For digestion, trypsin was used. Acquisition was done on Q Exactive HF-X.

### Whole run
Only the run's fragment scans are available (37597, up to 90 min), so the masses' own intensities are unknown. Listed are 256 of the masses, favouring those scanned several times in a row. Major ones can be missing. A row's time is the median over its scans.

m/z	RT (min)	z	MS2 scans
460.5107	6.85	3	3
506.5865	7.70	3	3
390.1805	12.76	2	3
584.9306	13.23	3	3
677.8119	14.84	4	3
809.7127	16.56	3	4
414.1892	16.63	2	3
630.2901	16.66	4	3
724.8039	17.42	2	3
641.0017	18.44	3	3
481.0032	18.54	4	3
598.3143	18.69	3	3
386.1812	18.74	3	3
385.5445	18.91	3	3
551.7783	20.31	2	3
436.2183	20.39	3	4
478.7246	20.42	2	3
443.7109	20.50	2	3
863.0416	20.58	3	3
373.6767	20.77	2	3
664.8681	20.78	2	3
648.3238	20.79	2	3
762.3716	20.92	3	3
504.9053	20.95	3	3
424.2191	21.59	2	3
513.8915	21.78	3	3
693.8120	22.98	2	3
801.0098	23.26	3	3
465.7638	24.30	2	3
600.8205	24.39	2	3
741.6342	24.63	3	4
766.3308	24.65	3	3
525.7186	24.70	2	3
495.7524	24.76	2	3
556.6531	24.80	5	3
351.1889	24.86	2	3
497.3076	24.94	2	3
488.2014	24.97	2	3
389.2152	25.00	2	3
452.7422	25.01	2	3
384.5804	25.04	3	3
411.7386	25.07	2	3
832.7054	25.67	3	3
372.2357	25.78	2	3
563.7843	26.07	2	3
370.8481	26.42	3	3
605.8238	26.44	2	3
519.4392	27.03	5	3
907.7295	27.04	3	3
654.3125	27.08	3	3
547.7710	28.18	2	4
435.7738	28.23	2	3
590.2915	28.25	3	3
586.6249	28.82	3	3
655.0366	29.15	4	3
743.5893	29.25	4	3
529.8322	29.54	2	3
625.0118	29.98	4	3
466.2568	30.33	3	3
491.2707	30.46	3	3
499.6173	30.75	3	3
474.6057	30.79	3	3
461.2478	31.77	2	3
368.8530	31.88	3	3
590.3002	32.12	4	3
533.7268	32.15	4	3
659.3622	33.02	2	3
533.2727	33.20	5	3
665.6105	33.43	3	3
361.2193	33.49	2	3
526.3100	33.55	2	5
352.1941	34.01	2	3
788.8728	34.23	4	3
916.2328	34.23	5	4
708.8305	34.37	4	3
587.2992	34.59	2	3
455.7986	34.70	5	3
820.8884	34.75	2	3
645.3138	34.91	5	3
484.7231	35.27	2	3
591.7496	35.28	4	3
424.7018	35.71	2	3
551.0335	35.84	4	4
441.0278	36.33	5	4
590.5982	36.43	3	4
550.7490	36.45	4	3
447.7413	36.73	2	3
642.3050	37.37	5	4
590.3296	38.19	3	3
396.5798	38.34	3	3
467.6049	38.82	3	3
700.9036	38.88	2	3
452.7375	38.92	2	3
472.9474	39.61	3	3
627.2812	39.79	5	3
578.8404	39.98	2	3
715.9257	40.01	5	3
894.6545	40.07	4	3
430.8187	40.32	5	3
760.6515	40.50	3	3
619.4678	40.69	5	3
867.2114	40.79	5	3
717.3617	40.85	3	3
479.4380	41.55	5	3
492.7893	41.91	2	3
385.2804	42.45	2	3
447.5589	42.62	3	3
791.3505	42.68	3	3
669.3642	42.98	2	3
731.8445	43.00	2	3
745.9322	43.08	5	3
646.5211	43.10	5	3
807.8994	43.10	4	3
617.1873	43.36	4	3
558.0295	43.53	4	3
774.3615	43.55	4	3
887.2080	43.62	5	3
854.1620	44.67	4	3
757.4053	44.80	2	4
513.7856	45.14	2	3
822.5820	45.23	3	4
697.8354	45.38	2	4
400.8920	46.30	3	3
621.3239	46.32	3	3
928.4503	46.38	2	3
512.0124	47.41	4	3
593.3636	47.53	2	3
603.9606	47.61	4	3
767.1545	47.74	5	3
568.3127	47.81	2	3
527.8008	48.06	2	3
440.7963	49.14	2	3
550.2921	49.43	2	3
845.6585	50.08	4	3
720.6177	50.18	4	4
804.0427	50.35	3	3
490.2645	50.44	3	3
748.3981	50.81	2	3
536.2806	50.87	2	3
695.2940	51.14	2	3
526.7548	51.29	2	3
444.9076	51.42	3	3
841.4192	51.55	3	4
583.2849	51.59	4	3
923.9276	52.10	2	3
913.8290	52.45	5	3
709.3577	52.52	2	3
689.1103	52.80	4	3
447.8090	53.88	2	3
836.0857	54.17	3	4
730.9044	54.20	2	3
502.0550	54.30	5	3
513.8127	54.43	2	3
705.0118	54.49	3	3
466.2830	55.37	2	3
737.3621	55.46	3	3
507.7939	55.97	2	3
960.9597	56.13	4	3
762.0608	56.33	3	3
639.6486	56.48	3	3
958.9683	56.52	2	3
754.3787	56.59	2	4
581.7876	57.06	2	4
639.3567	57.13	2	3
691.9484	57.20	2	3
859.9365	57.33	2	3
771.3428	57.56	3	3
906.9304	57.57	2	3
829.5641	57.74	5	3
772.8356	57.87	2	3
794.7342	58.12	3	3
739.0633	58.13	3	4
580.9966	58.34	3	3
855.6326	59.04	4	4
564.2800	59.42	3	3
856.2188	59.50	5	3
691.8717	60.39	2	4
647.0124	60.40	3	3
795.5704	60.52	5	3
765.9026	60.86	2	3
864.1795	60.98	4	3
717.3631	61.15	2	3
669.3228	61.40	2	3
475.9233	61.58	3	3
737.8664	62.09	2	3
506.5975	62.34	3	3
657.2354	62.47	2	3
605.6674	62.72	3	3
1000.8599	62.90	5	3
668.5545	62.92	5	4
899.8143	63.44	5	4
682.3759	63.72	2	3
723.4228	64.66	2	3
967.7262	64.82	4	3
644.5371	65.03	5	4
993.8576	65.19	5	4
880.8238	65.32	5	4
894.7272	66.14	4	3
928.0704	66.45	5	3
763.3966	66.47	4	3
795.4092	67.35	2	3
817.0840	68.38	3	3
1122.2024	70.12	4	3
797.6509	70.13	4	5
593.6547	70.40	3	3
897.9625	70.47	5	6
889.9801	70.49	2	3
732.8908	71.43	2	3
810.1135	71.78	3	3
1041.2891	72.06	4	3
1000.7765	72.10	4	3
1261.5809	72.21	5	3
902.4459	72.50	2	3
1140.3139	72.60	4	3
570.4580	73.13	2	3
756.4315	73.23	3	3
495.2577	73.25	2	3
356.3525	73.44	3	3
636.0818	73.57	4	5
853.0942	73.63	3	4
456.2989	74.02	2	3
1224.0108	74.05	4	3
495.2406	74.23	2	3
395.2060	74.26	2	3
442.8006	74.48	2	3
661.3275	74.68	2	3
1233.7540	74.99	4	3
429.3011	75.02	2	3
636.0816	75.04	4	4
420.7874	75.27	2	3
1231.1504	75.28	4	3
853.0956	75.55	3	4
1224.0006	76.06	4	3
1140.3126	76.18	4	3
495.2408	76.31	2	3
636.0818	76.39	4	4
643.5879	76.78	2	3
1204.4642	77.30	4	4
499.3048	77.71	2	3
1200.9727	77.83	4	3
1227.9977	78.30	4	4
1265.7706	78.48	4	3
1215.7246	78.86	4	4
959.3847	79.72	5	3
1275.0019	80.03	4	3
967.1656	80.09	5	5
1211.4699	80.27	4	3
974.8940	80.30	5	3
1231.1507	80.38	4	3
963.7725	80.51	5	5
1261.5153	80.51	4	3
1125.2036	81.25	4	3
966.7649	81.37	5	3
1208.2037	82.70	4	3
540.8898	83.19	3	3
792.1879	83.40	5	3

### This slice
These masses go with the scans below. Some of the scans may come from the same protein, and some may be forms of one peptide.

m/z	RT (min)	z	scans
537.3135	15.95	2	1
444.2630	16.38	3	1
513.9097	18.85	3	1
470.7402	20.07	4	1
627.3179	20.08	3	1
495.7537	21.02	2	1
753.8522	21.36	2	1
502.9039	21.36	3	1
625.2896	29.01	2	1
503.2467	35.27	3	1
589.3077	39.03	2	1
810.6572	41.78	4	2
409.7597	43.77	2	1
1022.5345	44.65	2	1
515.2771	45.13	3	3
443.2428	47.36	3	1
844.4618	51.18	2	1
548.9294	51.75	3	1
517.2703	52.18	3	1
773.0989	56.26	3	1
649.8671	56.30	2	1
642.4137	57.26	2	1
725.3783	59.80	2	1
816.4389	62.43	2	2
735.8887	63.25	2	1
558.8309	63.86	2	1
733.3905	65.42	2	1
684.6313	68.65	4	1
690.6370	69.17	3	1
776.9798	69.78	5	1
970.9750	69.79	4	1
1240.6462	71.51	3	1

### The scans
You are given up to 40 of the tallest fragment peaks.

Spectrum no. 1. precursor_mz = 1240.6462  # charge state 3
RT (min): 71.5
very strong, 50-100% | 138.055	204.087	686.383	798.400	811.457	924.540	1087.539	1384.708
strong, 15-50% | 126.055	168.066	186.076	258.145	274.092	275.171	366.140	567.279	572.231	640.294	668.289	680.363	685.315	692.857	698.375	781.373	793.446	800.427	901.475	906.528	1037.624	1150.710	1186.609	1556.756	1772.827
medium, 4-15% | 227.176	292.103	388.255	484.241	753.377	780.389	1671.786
Sequences that fit:
#1 ANQEELLPEGSITLIILLTDGDPTVGETNPSNIQK, 90%
Fragment ions: 275.171 y2+ +QK, 388.255 y3+ +I, 686.383 y6+ +PSN, 800.427 y7+ +N, 901.475 y8+ +T, 1087.539 y10+ +GE, 1186.609 y11+ +V, 1384.708 y13+ +PT, 692.857 y13++, 1556.756 y15+ +GD, 1671.786 y16+ +D, 1772.827 y17+ +T, 572.231 b5+, 685.315 b6+ +L, 798.400 b7+ +L, 258.145 y2-NH3+, 668.289 b6-NH3+, 780.389 b7-H2O+, 781.373 b7-NH3+, 227.176 LL internal, 484.241 PEGSI internal

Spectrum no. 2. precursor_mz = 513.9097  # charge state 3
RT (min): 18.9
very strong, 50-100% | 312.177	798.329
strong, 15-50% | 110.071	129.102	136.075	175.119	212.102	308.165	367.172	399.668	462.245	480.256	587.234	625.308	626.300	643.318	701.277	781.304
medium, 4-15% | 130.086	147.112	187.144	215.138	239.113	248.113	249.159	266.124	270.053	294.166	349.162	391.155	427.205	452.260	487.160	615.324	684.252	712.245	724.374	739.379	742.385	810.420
Sequences that fit:
#1 GAHTLYVPNC(+57.02)DHR, 99%
Fragment ions: 175.119 y1+ +R, 312.177 y2+ +H, 427.205 y3+ +D, 587.234 y4+ +C(+57.02), 701.277 y5+ +N, 798.329 y6+ +P, 399.668 y6++, 266.124 b3+ +GAH, 367.172 b4+ +T, 480.256 b5+ +L, 643.318 b6+ +Y, 742.385 b7+ +V, 294.166 y2-H2O+, 684.252 y5-NH3+, 781.304 y6-NH3+, 391.155 y6-NH3++, 248.113 b3-H2O+, 349.162 b4-H2O+, 462.245 b5-H2O+, 625.308 b6-H2O+, 724.374 b7-H2O+, 452.260 a5+, 615.324 a6+, 187.144 TL-CO internal, 212.102 PN internal, 215.138 TL internal, 239.113 HT internal, 487.160 PNC(+57.02)D internal, 110.071 imm. H, 136.075 imm. Y

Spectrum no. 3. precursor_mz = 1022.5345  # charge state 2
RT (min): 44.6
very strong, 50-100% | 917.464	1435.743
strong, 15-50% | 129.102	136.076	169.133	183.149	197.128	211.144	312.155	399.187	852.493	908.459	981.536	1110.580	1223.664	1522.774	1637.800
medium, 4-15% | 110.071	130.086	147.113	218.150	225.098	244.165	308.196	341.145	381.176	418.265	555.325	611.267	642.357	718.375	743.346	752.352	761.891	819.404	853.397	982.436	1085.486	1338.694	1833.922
Sequences that fit:
#1 PIPVDSPDLEEPLSHSIAK, 99%
Fragment ions: 147.113 y1+ +K, 218.150 y2+ +A, 418.265 y4+ +SI, 555.325 y5+ +H, 642.357 y6+ +S, 852.493 y8+ +PL, 981.536 y9+ +E, 1110.580 y10+ +E, 1223.664 y11+ +L, 1338.694 y12+ +D, 1435.743 y13+ +P, 718.375 y13++, 1522.774 y14+ +S, 761.891 y14++, 1637.800 y15+ +D, 819.404 y15++, 1833.922 y17+ +PV, 917.464 y17++, 211.144 b2+ +PI, 308.196 b3+ +P, 129.102 y1-H2O+, 130.086 y1-NH3+, 908.459 y17-H2O++, 183.149 a2+, 169.133 PV-CO internal, 197.128 PV internal, 225.098 SH internal, 312.155 PVD internal, 399.187 PVDS internal, 611.267 PVDSPD internal, 110.071 imm. H

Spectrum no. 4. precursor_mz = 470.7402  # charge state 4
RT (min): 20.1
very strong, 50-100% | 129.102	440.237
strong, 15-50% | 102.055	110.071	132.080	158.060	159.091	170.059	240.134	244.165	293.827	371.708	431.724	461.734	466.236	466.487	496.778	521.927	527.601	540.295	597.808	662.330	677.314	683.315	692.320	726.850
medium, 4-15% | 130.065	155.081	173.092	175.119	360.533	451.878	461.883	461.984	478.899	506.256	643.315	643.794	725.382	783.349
Sequences that fit:
#1 EAVKEEDSIHWQRPR, 99%
Fragment ions: 175.119 y1+ +R, 371.708 y5++, 440.237 y6++ +H, 293.827 y6+++, 496.778 y7++ +I, 540.295 y8++ +S, 360.533 y8+++, 597.808 y9++ +D, 662.330 y10++ +E, 527.601 y12+++ +KE, 725.382 y5-NH3+, 431.724 y6-NH3++, 783.349 b7-H2O+, 102.055 a1+, 173.092 a2+, 466.236 precursor-H2O++++, 466.487 precursor-NH3++++, 110.071 imm. H, 159.091 imm. W

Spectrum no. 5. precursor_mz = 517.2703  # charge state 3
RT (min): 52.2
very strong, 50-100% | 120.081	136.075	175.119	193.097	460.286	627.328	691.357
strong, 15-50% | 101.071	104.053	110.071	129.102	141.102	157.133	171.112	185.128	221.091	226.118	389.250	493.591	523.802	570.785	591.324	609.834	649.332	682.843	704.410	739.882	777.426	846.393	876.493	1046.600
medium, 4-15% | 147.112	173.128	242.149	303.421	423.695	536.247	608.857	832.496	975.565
Sequences that fit:
#1 APQLTSPELMALTR with a sodium ion in place of a proton (+21.982 Da) (unlocalised), 90%
Fragment ions: 175.119 y1+ +R, 389.250 y3+ +LT, 460.286 y4+ +A, 591.324 y5+ +M, 704.410 y6+ +L, 570.785 y10++, 627.328 y11++ +L, 691.357 y12++ +Q, 739.882 y13++ +P, 493.591 y13+++, 846.393 b8+, 682.843 y12-NH3++, 141.102 a2+, 157.133 AL-CO internal, 185.128 AL internal, 226.118 PQ internal, 242.149 QL internal, 101.071 imm. Q, 104.053 imm. M

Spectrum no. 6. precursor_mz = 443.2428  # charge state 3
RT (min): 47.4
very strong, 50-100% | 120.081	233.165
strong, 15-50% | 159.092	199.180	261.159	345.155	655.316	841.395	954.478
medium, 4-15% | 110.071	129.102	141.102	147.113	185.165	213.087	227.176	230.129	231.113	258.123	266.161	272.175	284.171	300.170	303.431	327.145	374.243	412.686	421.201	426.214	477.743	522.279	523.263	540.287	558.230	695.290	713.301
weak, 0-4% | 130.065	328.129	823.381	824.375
Sequences that fit:
#1 LFLLWDQQHK, 99%
Fragment ions: 147.113 y1+ +K, 284.171 y2+ +H, 540.287 y4+ +QQ, 655.316 y5+ +D, 841.395 y6+ +W, 421.201 y6++, 954.478 y7+ +L, 477.743 y7++, 261.159 b2+ +LF, 374.243 b3+ +L, 129.102 y1-H2O+, 266.161 y2-H2O+, 522.279 y4-H2O+, 523.263 y4-NH3+, 823.381 y6-H2O+, 824.375 y6-NH3+, 412.686 y6-NH3++, 233.165 a2+, 199.180 LL-CO internal, 227.176 LL internal, 272.175 LW-CO internal, 300.170 LW internal, 558.230 WDQQ internal, 110.071 imm. H, 120.081 imm. F, 159.092 imm. W

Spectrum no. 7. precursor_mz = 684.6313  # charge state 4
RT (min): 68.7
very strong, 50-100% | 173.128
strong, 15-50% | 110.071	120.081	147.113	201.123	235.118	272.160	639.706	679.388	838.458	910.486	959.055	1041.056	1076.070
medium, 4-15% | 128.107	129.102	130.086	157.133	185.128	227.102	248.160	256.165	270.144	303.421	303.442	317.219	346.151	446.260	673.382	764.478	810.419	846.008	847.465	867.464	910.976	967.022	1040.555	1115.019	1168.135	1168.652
Sequences that fit:
#1 SISIALAFLSLGAHDHTVTEILEGLK, 90%
Fragment ions: 147.113 y1+ +K, 317.219 y3+ +GL, 446.260 y4+ +E, 810.419 y15++, 910.486 y17++ +SL, 967.022 y18++ +L, 1040.555 y19++ +F, 1076.070 y20++ +A, 1168.135 y22++ +AL, 201.123 b2+ +SI, 129.102 y1-H2O+, 130.086 y1-NH3+, 270.144 b3-H2O+, 173.128 a2+, 157.133 IA-CO internal, 185.128 IA internal, 256.165 ALA internal, 272.160 SIA internal, 110.071 imm. H, 120.081 imm. F, 1041.056 y19++ iso1

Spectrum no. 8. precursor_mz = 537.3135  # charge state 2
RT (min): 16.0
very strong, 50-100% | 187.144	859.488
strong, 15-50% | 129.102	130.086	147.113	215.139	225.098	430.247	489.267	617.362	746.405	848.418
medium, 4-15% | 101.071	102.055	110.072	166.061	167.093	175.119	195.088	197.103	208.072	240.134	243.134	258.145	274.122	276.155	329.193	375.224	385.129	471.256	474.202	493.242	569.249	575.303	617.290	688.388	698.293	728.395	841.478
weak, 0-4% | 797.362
Sequences that fit:
#1 TIIEKPTGSK, 99%
Fragment ions: 147.113 y1+ +K, 489.267 y5+, 617.362 y6+ +K, 746.405 y7+ +E, 859.488 y8+ +I, 430.247 y8++, 215.139 b2+ +TI, 129.102 y1-H2O+, 130.086 y1-NH3+, 471.256 y5-H2O+, 728.395 y7-H2O+, 841.478 y8-H2O+, 187.144 a2+, 240.134 EK-H2O internal, 243.134 IE internal, 258.145 EK internal, 102.055 imm. E

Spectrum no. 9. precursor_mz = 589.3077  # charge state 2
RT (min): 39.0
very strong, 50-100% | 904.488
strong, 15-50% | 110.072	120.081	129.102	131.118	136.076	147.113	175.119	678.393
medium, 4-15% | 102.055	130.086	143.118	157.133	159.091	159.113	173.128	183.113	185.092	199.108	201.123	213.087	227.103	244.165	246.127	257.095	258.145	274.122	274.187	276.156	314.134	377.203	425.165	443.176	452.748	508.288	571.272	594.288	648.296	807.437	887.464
Sequences that fit:
#1 LC(+57.02)PEGLYGIR, 99%
Fragment ions: 175.119 y1+ +R, 508.288 y4+ +YGI, 678.393 y6+ +GL, 807.437 y7+ +E, 904.488 y8+ +P, 452.748 y8++, 274.122 b2+ +LC(+57.02), 887.464 y8-NH3+, 246.127 a2+, 199.108 PE-CO internal, 227.103 PE internal, 102.055 imm. E, 136.076 imm. Y

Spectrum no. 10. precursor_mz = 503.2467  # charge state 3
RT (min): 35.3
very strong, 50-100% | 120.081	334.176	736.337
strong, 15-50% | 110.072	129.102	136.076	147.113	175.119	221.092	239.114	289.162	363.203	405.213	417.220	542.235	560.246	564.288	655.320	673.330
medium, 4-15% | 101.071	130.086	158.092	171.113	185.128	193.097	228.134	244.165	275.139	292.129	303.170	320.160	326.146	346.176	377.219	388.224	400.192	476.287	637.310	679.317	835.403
Sequences that fit:
#1 THSFSIVGDFQGGR, 99%
Fragment ions: 175.119 y1+ +R, 289.162 y3+ +GG, 417.220 y4+ +Q, 564.288 y5+ +F, 679.317 y6+ +D, 736.337 y7+ +G, 835.403 y8+ +V, 239.114 b2+ +TH, 326.146 b3+ +S, 560.246 b5+ +FS, 673.330 b6+ +I, 158.092 y1-NH3+, 400.192 y4-NH3+, 542.235 b5-H2O+, 655.320 b6-H2O+, 101.071 imm. Q, 110.072 imm. H, 120.081 imm. F

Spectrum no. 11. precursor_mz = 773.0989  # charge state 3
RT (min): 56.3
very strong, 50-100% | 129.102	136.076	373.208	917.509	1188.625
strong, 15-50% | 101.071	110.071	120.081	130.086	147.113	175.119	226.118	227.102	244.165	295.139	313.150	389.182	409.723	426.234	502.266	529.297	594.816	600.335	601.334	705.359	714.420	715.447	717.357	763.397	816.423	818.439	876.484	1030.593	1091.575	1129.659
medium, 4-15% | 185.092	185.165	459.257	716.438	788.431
Sequences that fit:
#1 TSKPQYLVLVPSQLYAGVPEK, 99%
Fragment ions: 147.113 y1+ +K, 373.208 y3+ +PE, 529.297 y5+ +GV, 600.335 y6+ +A, 763.397 y7+ +Y, 876.484 y8+ +L, 1091.575 y10+ +SQ, 1188.625 y11+ +P, 594.816 y11++, 705.359 b6+, 818.439 b7+ +L, 409.723 b7++, 917.509 b8+ +V, 459.257 b8++, 1030.593 b9+ +L, 1129.659 b10+ +V, 129.102 y1-H2O+, 130.086 y1-NH3+, 185.092 PS internal, 226.118 PQ internal, 227.102 PE internal, 295.139 PSQ-H2O internal, 313.150 PSQ internal, 389.182 PQY internal, 426.234 PSQL internal, 502.266 PQYL internal, 601.334 PQYLV internal, 714.420 PQYLVL internal, 101.071 imm. Q, 136.076 imm. Y

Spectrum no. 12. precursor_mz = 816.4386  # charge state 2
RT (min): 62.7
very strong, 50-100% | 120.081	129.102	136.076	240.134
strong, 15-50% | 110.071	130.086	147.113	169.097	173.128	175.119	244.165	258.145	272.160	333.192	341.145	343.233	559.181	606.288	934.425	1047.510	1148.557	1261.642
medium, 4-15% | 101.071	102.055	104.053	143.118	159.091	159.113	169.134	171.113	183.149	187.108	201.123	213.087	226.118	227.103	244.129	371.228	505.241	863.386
Sequences that fit:
#1 VSALLTLAEQTGDWK, 99%
Fragment ions: 147.113 y1+ +K, 333.192 y2+ +W, 505.241 y4+ +GD, 606.288 y5+ +T, 863.386 y7+ +EQ, 934.425 y8+ +A, 1047.510 y9+ +L, 1148.557 y10+ +T, 1261.642 y11+ +L, 187.108 b2+ +VS, 258.145 b3+ +A, 371.228 b4+ +L, 129.102 y1-H2O+, 130.086 y1-NH3+, 169.097 b2-H2O+, 240.134 b3-H2O+, 159.113 a2+, 343.233 a4+, 272.160 SAL internal, 101.071 imm. Q, 102.055 imm. E, 159.091 imm. W

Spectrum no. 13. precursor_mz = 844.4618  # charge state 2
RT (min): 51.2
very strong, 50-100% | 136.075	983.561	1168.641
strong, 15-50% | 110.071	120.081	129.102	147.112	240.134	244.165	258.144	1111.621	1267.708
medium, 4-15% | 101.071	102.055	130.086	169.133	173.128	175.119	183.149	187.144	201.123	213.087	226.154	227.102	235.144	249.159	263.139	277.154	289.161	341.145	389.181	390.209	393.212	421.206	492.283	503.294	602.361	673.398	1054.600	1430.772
Sequences that fit:
#1 GSIYVGGAPNVAVLTGGR, 99%
Fragment ions: 175.119 y1+ +R, 289.161 y3+ +GG, 390.209 y4+ +T, 503.294 y5+ +L, 602.361 y6+ +V, 673.398 y7+ +A, 983.561 y10+ +PNV, 492.283 y10++, 1054.600 y11+ +A, 1111.621 y12+ +G, 1168.641 y13+ +G, 1267.708 y14+ +V, 1430.772 y15+ +Y, 258.144 b3+ +GSI, 421.206 b4+ +Y, 240.134 b3-H2O+, 393.212 a4+, 173.128 SI-CO internal, 201.123 SI internal, 235.144 YV-CO internal, 249.159 IY-CO internal, 263.139 YV internal, 277.154 IY internal, 136.075 imm. Y

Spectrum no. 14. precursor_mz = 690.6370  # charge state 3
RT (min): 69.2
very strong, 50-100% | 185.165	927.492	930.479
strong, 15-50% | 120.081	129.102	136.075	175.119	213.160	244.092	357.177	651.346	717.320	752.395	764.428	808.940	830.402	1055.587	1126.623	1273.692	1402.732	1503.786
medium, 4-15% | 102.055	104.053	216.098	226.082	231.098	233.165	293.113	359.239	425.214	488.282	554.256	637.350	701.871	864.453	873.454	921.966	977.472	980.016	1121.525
Sequences that fit:
#1 DADQANFMAEFLYEYSR, 90%
Fragment ions: 175.119 y1+ +R, 425.214 y3+ +YS, 554.256 y4+ +E, 717.320 y5+ +Y, 830.402 y6+ +L, 977.472 y7+ +F, 102.055 imm. E, 104.053 imm. M, 120.081 imm. F, 136.075 imm. Y

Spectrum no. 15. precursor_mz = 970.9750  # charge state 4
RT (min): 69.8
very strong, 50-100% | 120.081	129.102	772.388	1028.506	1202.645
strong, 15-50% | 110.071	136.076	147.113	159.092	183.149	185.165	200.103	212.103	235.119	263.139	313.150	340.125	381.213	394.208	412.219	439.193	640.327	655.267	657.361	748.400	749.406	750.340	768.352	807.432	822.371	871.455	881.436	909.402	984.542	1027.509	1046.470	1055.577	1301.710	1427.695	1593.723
Sequences that fit:
#1 DSHVDTILFPTAWMNVLPHLSAIEFHSAWAMGMR, 90%
Fragment ions: 822.371 y7+, 909.402 y8+ +S, 1046.470 y9+ +H, 1593.723 y14+, 1027.509 y18++, 340.125 b3+ +DSH, 439.193 b4+ +V, 655.267 b6+ +DT, 768.352 b7+ +I, 881.436 b8+ +L, 1028.506 b9+ +F, 750.340 b7-H2O+, 110.071 imm. H, 120.081 imm. F, 159.092 imm. W

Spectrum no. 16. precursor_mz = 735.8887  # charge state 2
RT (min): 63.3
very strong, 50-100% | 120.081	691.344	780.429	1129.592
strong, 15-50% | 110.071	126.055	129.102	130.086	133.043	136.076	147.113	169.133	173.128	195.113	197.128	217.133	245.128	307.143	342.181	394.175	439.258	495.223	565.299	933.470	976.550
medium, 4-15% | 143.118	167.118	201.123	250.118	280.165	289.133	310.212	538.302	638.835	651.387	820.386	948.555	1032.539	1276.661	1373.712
Sequences that fit:
#1 PPFPVLEPVTSC(+57.02)K, 99%
Fragment ions: 147.113 y1+ +K, 307.143 y2+ +C(+57.02), 394.175 y3+ +S, 495.223 y4+ +T, 691.344 y6+ +PV, 820.386 y7+ +E, 933.470 y8+ +L, 1032.539 y9+ +V, 1129.592 y10+ +P, 565.299 y10++, 1276.661 y11+ +F, 638.835 y11++, 1373.712 y12+ +P, 195.113 b2+ +PP, 342.181 b3+ +F, 538.302 b5+ +PV, 651.387 b6+ +L, 780.429 b7+ +E, 976.550 b9+ +PV, 129.102 y1-H2O+, 130.086 y1-NH3+, 289.133 y2-H2O+, 167.118 a2+, 948.555 a9+, 169.133 PV-CO internal, 173.128 VT-CO internal, 197.128 PV internal, 201.123 VT internal, 217.133 PF-CO internal, 245.128 PF internal, 310.212 PVL internal, 439.258 PVLE internal, 120.081 imm. F, 133.043 imm. C(cam)

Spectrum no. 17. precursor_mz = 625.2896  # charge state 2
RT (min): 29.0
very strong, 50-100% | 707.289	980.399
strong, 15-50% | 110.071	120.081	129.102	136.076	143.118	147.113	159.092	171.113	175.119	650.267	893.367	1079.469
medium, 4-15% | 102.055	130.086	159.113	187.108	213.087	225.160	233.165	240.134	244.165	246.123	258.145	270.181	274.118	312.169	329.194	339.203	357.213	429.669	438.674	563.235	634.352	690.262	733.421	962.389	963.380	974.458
Sequences that fit:
#1 GIVSWGSGC(+57.02)GNR, 99%
Fragment ions: 175.119 y1+ +R, 563.235 y5+, 650.267 y6+ +S, 707.289 y7+ +G, 893.367 y8+ +W, 980.399 y9+ +S, 1079.469 y10+ +V, 171.113 b2+ +GI, 270.181 b3+ +V, 357.213 b4+ +S, 690.262 y7-NH3+, 438.674 y8-NH3++, 962.389 y9-H2O+, 963.380 y9-NH3+, 339.203 b4-H2O+, 143.118 a2+, 159.113 VS-CO internal, 187.108 VS internal, 246.123 SW-CO internal, 274.118 SW internal, 159.092 imm. W

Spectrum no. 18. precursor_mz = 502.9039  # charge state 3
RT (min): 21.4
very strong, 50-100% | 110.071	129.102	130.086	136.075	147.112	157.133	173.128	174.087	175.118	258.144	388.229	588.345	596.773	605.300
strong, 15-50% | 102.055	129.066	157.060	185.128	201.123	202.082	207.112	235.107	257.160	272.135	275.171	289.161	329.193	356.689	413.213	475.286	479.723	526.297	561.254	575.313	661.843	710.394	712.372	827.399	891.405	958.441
Sequences that fit:
#1 NSIAYMDHASGNVK, 99%
Fragment ions: 147.112 y1+ +K, 575.313 y6+, 712.372 y7+ +H, 356.689 y7++, 827.399 y8+ +D, 958.441 y9+ +M, 479.723 y9++, 561.254 y10++ +Y, 596.773 y11++ +A, 202.082 b2+ +NS, 129.102 y1-H2O+, 130.086 y1-NH3+, 174.087 a2+, 157.133 IA-CO internal, 173.128 SI-CO internal, 185.128 IA internal, 201.123 SI internal, 207.112 AY-CO internal, 235.107 AY internal, 110.071 imm. H, 136.075 imm. Y

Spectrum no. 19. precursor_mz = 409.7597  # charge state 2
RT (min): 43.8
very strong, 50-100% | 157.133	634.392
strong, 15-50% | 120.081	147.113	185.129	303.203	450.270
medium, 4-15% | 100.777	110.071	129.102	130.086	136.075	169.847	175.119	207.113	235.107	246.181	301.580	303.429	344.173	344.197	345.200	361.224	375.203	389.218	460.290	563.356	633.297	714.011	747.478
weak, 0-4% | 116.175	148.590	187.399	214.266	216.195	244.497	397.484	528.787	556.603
Sequences that fit:
#1 ALAIFGVK, 99%
Fragment ions: 147.113 y1+ +K, 246.181 y2+ +V, 303.203 y3+ +G, 450.270 y4+ +F, 563.356 y5+ +I, 634.392 y6+ +A, 747.478 y7+ +L, 185.129 b2+ +AL, 129.102 y1-H2O+, 130.086 y1-NH3+, 157.133 a2+, 389.218 AIFG internal, 120.081 imm. F

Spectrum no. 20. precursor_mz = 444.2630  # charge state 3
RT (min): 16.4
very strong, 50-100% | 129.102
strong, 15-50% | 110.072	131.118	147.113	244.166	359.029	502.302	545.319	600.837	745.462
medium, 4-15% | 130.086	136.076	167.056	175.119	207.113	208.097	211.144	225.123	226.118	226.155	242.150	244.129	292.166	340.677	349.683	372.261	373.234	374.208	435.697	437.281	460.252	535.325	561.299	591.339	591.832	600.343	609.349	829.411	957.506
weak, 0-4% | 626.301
Sequences that fit:
#1 IQTDKPLYKPK, 99%
Fragment ions: 147.113 y1+ +K, 244.166 y2+ +P, 372.261 y3+ +K, 535.325 y4+ +Y, 745.462 y6+ +PL, 373.234 y6++, 437.281 y7++ +K, 545.319 y9++ +TD, 609.349 y10++ +Q, 242.150 b2+ +IQ, 129.102 y1-H2O+, 130.086 y1-NH3+, 226.155 y2-H2O+, 600.343 y10-H2O++, 600.837 y10-NH3++, 225.123 b2-NH3+, 374.208 PLY internal, 502.302 KPLY internal, 136.076 imm. Y

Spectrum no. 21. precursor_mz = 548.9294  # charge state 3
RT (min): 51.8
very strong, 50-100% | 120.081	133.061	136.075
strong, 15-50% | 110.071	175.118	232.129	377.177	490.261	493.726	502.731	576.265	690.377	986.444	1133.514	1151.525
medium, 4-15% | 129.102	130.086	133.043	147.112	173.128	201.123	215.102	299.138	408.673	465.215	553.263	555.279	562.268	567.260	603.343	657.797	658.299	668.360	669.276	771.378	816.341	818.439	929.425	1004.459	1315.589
Sequences that fit:
#1 EPAHHDFLGFYVVN, 90%
Fragment ions: 133.061 y1+ +N, 232.129 y2+ +V, 1004.459 b9+, 502.731 b9++, 1151.525 b10+ +F, 576.265 b10++, 657.797 b11++ +Y, 215.102 y2-NH3+, 669.276 b6-H2O+, 816.341 b7-H2O+, 408.673 b7-H2O++, 929.425 b8-H2O+, 465.215 b8-H2O++, 986.444 b9-H2O+, 493.726 b9-H2O++, 1133.514 b10-H2O+, 567.260 b10-H2O++, 110.071 imm. H, 120.081 imm. F, 136.075 imm. Y, 658.299 b11++ iso1

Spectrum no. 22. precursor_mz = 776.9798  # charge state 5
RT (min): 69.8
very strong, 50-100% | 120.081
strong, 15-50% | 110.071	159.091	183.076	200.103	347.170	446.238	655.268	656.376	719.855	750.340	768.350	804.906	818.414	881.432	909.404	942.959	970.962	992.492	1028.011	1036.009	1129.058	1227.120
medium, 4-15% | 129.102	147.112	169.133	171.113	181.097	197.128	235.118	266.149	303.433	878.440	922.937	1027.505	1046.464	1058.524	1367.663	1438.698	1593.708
Same neutral mass as scan 15, at another charge and at about the same time. Recurring here: scan 15's b6+, b7+, b8+, y8+, y9+ and y18++.
Sequences that fit:
#1 DSHVDTILFPTAWMNVLPHLSAIEFHSAWAMGMR, 60%
Fragment ions: 909.404 y8+, 1046.464 y9+ +H, 970.962 y17++, 1027.505 y18++ +L, 655.268 b6+, 768.350 b7+ +I, 881.432 b8+ +L, 750.340 b7-H2O+, 235.118 PH internal, 110.071 imm. H, 120.081 imm. F, 159.091 imm. W, 1028.011 y18++ iso1

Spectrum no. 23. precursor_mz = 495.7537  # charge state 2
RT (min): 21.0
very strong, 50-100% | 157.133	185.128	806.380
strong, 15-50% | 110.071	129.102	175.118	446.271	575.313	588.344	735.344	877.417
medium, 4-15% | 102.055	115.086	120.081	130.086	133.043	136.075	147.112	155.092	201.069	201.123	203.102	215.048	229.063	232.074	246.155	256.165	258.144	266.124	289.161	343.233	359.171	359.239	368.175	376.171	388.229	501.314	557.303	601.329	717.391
Sequences that fit:
#1 LAAC(+57.02)ESLAR, 99%
Fragment ions: 175.118 y1+ +R, 246.155 y2+ +A, 359.239 y3+ +L, 446.271 y4+ +S, 575.313 y5+ +E, 735.344 y6+ +C(+57.02), 368.175 y6++, 806.380 y7+ +A, 877.417 y8+ +A, 185.128 b2+ +LA, 256.165 b3+ +A, 557.303 y5-H2O+, 359.171 y6-H2O++, 157.133 a2+, 201.123 SL internal, 232.074 AC(+57.02) internal, 102.055 imm. E, 133.043 imm. C(cam)

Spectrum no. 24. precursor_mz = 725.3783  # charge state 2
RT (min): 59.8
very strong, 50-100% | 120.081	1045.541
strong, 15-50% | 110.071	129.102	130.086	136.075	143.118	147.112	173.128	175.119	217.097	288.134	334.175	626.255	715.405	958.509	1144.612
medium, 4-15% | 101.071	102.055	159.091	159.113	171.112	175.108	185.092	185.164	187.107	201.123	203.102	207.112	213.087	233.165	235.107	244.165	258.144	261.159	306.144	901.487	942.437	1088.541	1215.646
Sequences that fit:
#1 FSAVSGWGQLLER, 99%
Fragment ions: 175.119 y1+ +R, 715.405 y6+, 901.487 y7+ +W, 958.509 y8+ +G, 1045.541 y9+ +S, 1144.612 y10+ +V, 1215.646 y11+ +A, 235.107 b2+ +FS, 306.144 b3+ +A, 217.097 b2-H2O+, 288.134 b3-H2O+, 207.112 a2+, 143.118 AV-CO internal, 159.113 VS-CO internal, 171.112 AV internal, 187.107 VS internal, 258.144 SAV internal, 101.071 imm. Q, 102.055 imm. E, 120.081 imm. F, 159.091 imm. W

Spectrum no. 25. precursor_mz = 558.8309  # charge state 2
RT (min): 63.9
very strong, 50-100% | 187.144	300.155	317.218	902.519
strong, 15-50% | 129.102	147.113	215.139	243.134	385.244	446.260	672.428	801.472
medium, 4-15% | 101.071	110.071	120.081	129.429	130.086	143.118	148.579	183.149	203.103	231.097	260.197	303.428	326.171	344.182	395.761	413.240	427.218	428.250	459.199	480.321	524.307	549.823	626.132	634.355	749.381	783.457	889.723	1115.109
Sequences that fit:
#1 TLTEILEGLK, 99%
Fragment ions: 147.113 y1+ +K, 260.197 y2+ +L, 317.218 y3+ +G, 446.260 y4+ +E, 672.428 y6+ +IL, 801.472 y7+ +E, 902.519 y8+ +T, 215.139 b2+ +TL, 129.102 y1-H2O+, 130.086 y1-NH3+, 428.250 y4-H2O+, 783.457 y7-H2O+, 427.218 b4-H2O+, 187.144 a2+, 549.823 precursor-H2O++, 203.103 TE-CO internal, 231.097 TE internal, 243.134 EI internal, 300.155 LEG internal, 326.171 LTE-H2O internal, 344.182 LTE internal, 413.240 ILEG internal

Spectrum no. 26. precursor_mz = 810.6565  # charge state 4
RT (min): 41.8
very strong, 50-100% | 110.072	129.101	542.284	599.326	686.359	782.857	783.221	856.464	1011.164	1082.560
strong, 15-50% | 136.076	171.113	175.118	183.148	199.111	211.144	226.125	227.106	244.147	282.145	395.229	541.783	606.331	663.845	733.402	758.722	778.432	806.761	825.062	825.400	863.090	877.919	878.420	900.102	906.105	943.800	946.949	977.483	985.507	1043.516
Sequences that fit:
#1 LPTTLELGHC(+57.02)IIHAENDDKPEGLSPNVNR, 90%
Fragment ions: 175.118 y1+ +R, 599.326 y5+, 686.359 y6+ +S, 856.464 y8+ +GL, 985.507 y9+ +E, 1082.560 y10+ +P, 541.783 y10++, 877.919 y16++, 211.144 b2+ +LP, 395.229 b4-H2O+, 183.148 a2+, 542.284 PTTLE internal, 110.072 imm. H, 878.420 y16++ iso1

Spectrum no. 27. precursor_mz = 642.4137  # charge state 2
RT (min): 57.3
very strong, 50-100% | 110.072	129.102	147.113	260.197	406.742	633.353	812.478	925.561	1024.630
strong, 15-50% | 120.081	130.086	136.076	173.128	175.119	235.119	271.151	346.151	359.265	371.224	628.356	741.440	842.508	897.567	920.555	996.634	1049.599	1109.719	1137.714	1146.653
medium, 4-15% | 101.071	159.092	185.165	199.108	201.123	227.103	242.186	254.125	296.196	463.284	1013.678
Sequences that fit:
#1 NRPFLIAIVLK, 99%
Fragment ions: 147.113 y1+ +K, 260.197 y2+ +L, 359.265 y3+ +V, 1013.678 y9+, 271.151 b2+ +NR, 628.356 b5+ +PFL, 741.440 b6+ +I, 371.224 b6++, 812.478 b7+ +A, 406.742 b7++, 925.561 b8+ +I, 463.284 b8++, 1024.630 b9+ +V, 1137.714 b10+ +L, 129.102 y1-H2O+, 130.086 y1-NH3+, 242.186 y2-H2O+, 254.125 b2-NH3+, 897.567 a8+, 996.634 a9+, 1109.719 a10+, 120.081 imm. F

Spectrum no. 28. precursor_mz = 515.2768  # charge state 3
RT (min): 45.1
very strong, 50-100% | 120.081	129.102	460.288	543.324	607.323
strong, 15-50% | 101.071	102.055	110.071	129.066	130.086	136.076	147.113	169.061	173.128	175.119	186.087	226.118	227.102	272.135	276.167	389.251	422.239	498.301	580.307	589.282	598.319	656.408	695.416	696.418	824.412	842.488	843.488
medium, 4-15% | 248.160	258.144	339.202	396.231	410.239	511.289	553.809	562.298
Relative to scan 5, the neutral mass is about 5.98 Da lighter. Shared peaks include that scan's y1+, y3+ and y4+.
Sequences that fit:
#1 APQLTSPELM(+15.99)ALTR, 99%
Fragment ions: 175.119 y1+ +R, 276.167 y2+ +T, 389.251 y3+ +L, 460.288 y4+ +A, 607.323 y5+ +M(+15.99), 410.239 b4+, 511.289 b5+ +T, 598.319 b6+ +S, 824.412 b8+ +PE, 543.324 y5-CH4SO+, 656.408 y6-CH4SO+, 580.307 b6-H2O+, 339.202 PQL internal, 101.071 imm. Q, 102.055 imm. E

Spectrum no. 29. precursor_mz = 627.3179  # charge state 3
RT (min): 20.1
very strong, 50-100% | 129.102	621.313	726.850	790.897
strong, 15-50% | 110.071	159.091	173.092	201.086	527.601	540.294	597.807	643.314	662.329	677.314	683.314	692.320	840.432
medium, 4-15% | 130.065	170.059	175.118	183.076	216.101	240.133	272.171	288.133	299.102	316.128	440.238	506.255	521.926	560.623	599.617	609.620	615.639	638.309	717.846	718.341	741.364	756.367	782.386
The same neutral mass as scan 4, at another charge and at about the same time. Recurring here: that scan's y1+, y6++, y8++, y9++, y10++ and y12+++.
Sequences that fit:
#1 EAVKEEDSIHWQRPR, 99%
Fragment ions: 175.118 y1+ +R, 272.171 y2+ +P, 440.238 y6++, 540.294 y8++ +SI, 597.807 y9++ +D, 662.329 y10++ +E, 790.897 y12++ +KE, 527.601 y12+++, 840.432 y13++ +V, 560.623 y13+++, 201.086 b2+ +EA, 782.386 y12-NH3++, 183.076 b2-H2O+, 173.092 a2+, 621.313 precursor-H2O+++, 110.071 imm. H, 159.091 imm. W

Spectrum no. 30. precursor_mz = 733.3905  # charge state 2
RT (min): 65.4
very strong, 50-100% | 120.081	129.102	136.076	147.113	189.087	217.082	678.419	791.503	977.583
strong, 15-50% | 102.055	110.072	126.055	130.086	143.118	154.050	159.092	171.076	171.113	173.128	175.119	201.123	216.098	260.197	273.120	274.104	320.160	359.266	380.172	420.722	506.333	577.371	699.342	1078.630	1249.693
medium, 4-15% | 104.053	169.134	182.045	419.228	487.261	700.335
Sequences that fit:
#1 SQ(+0.98)GNTWLTAFVLK, 90%
#2 SQGNTWLTAFVLK with an M+1 precursor, 5%
The extra dalton could be deamidation or an isotope peak.
Fragment ions for the leading candidate: 147.113 y1+ +K, 260.197 y2+ +L, 359.266 y3+ +V, 506.333 y4+ +F, 577.371 y5+ +A, 678.419 y6+ +T, 791.503 y7+ +L, 977.583 y8+ +W, 1078.630 y9+ +T, 1249.693 y11+ +GN, 217.082 b2+ +SQ(+0.98), 274.104 b3+ +G, 129.102 y1-H2O+, 130.086 y1-NH3+, 189.087 a2+, 216.098 NT internal, 273.120 GNT internal, 320.160 TAF internal, 419.228 TAFV internal, 120.081 imm. F, 159.092 imm. W

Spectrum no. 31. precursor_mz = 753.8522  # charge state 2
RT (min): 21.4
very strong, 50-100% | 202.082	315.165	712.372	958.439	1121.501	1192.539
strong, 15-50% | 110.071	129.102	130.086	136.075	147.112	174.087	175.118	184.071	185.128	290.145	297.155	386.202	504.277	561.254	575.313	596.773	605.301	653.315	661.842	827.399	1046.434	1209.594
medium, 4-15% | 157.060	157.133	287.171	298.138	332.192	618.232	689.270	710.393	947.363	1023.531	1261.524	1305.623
Same neutral mass as scan 18, in a different charge state and at about the same time. Recurring here: scan 18's b2+, y1+, y6+, y7+, y8+, y9+, y10++ and y11++.
Sequences that fit:
#1 NSIAYMDHASGNVK, 99%
Fragment ions: 147.112 y1+ +K, 504.277 y5+, 575.313 y6+ +A, 712.372 y7+ +H, 827.399 y8+ +D, 958.439 y9+ +M, 1121.501 y10+ +Y, 561.254 y10++, 1192.539 y11+ +A, 596.773 y11++, 1305.623 y12+ +I, 653.315 y12++, 202.082 b2+ +NS, 315.165 b3+ +I, 386.202 b4+ +A, 1261.524 b12+, 129.102 y1-H2O+, 130.086 y1-NH3+, 184.071 b2-H2O+, 297.155 b3-H2O+, 298.138 b3-NH3+, 174.087 a2+, 287.171 a3+, 157.133 IA-CO internal, 185.128 IA internal, 110.071 imm. H, 136.075 imm. Y

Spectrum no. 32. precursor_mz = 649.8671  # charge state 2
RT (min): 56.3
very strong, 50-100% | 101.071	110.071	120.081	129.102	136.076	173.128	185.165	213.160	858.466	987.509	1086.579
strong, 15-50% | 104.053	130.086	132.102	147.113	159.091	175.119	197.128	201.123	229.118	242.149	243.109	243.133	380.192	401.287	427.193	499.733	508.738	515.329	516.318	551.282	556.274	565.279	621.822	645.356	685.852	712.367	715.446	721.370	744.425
Sequences that fit:
#1 VLVENVEDLIR, 99%
Fragment ions: 175.119 y1+ +R, 401.287 y3+ +LI, 516.318 y4+ +D, 645.356 y5+ +E, 744.425 y6+ +V, 858.466 y7+ +N, 987.509 y8+ +E, 1086.579 y9+ +V, 213.160 b2+ +VL, 185.165 a2+

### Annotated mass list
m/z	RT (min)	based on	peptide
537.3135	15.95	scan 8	TIIEKPTGSK
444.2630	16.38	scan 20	IQTDKPLYKPK
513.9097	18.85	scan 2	GAHTLYVPNC(+57.02)DHR
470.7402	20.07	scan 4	EAVKEEDSIHWQRPR
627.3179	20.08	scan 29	EAVKEEDSIHWQRPR
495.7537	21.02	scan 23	LAAC(+57.02)ESLAR
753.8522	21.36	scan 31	NSIAYMDHASGNVK
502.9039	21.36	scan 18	NSIAYMDHASGNVK
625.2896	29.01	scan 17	GIVSWGSGC(+57.02)GNR
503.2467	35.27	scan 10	THSFSIVGDFQGGR
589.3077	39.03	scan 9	LC(+57.02)PEGLYGIR
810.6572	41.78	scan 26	LPTTLELGHC(+57.02)IIHAENDDKPEGLSPNVNR
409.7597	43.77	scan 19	ALAIFGVK
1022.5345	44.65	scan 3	PIPVDSPDLEEPLSHSIAK
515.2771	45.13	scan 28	APQLTSPELM(+15.99)ALTR
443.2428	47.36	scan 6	LFLLWDQQHK
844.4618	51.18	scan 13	GSIYVGGAPNVAVLTGGR
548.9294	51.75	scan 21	EPAHHDFLGFYVVN
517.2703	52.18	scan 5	APQLTSPELMALTR, carrying a sodium ion in place of a proton (+21.982 Da) at an undetermined site
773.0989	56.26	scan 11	TSKPQYLVLVPSQLYAGVPEK
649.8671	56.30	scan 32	VLVENVEDLIR
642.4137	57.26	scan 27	NRPFLIAIVLK
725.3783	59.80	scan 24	FSAVSGWGQLLER
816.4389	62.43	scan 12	VSALLTLAEQTGDWK
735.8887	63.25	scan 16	PPFPVLEPVTSC(+57.02)K
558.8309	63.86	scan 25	TLTEILEGLK
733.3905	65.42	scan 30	SQ(+0.98)GNTWLTAFVLK
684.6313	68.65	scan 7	SISIALAFLSLGAHDHTVTEILEGLK
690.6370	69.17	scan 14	DADQANFMAEFLYEYSR
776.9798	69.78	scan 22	DSHVDTILFPTAWMNVLPHLSAIEFHSAWAMGMR (uncertain)
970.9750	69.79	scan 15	DSHVDTILFPTAWMNVLPHLSAIEFHSAWAMGMR
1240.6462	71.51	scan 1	ANQEELLPEGSITLIILLTDGDPTVGETNPSNIQK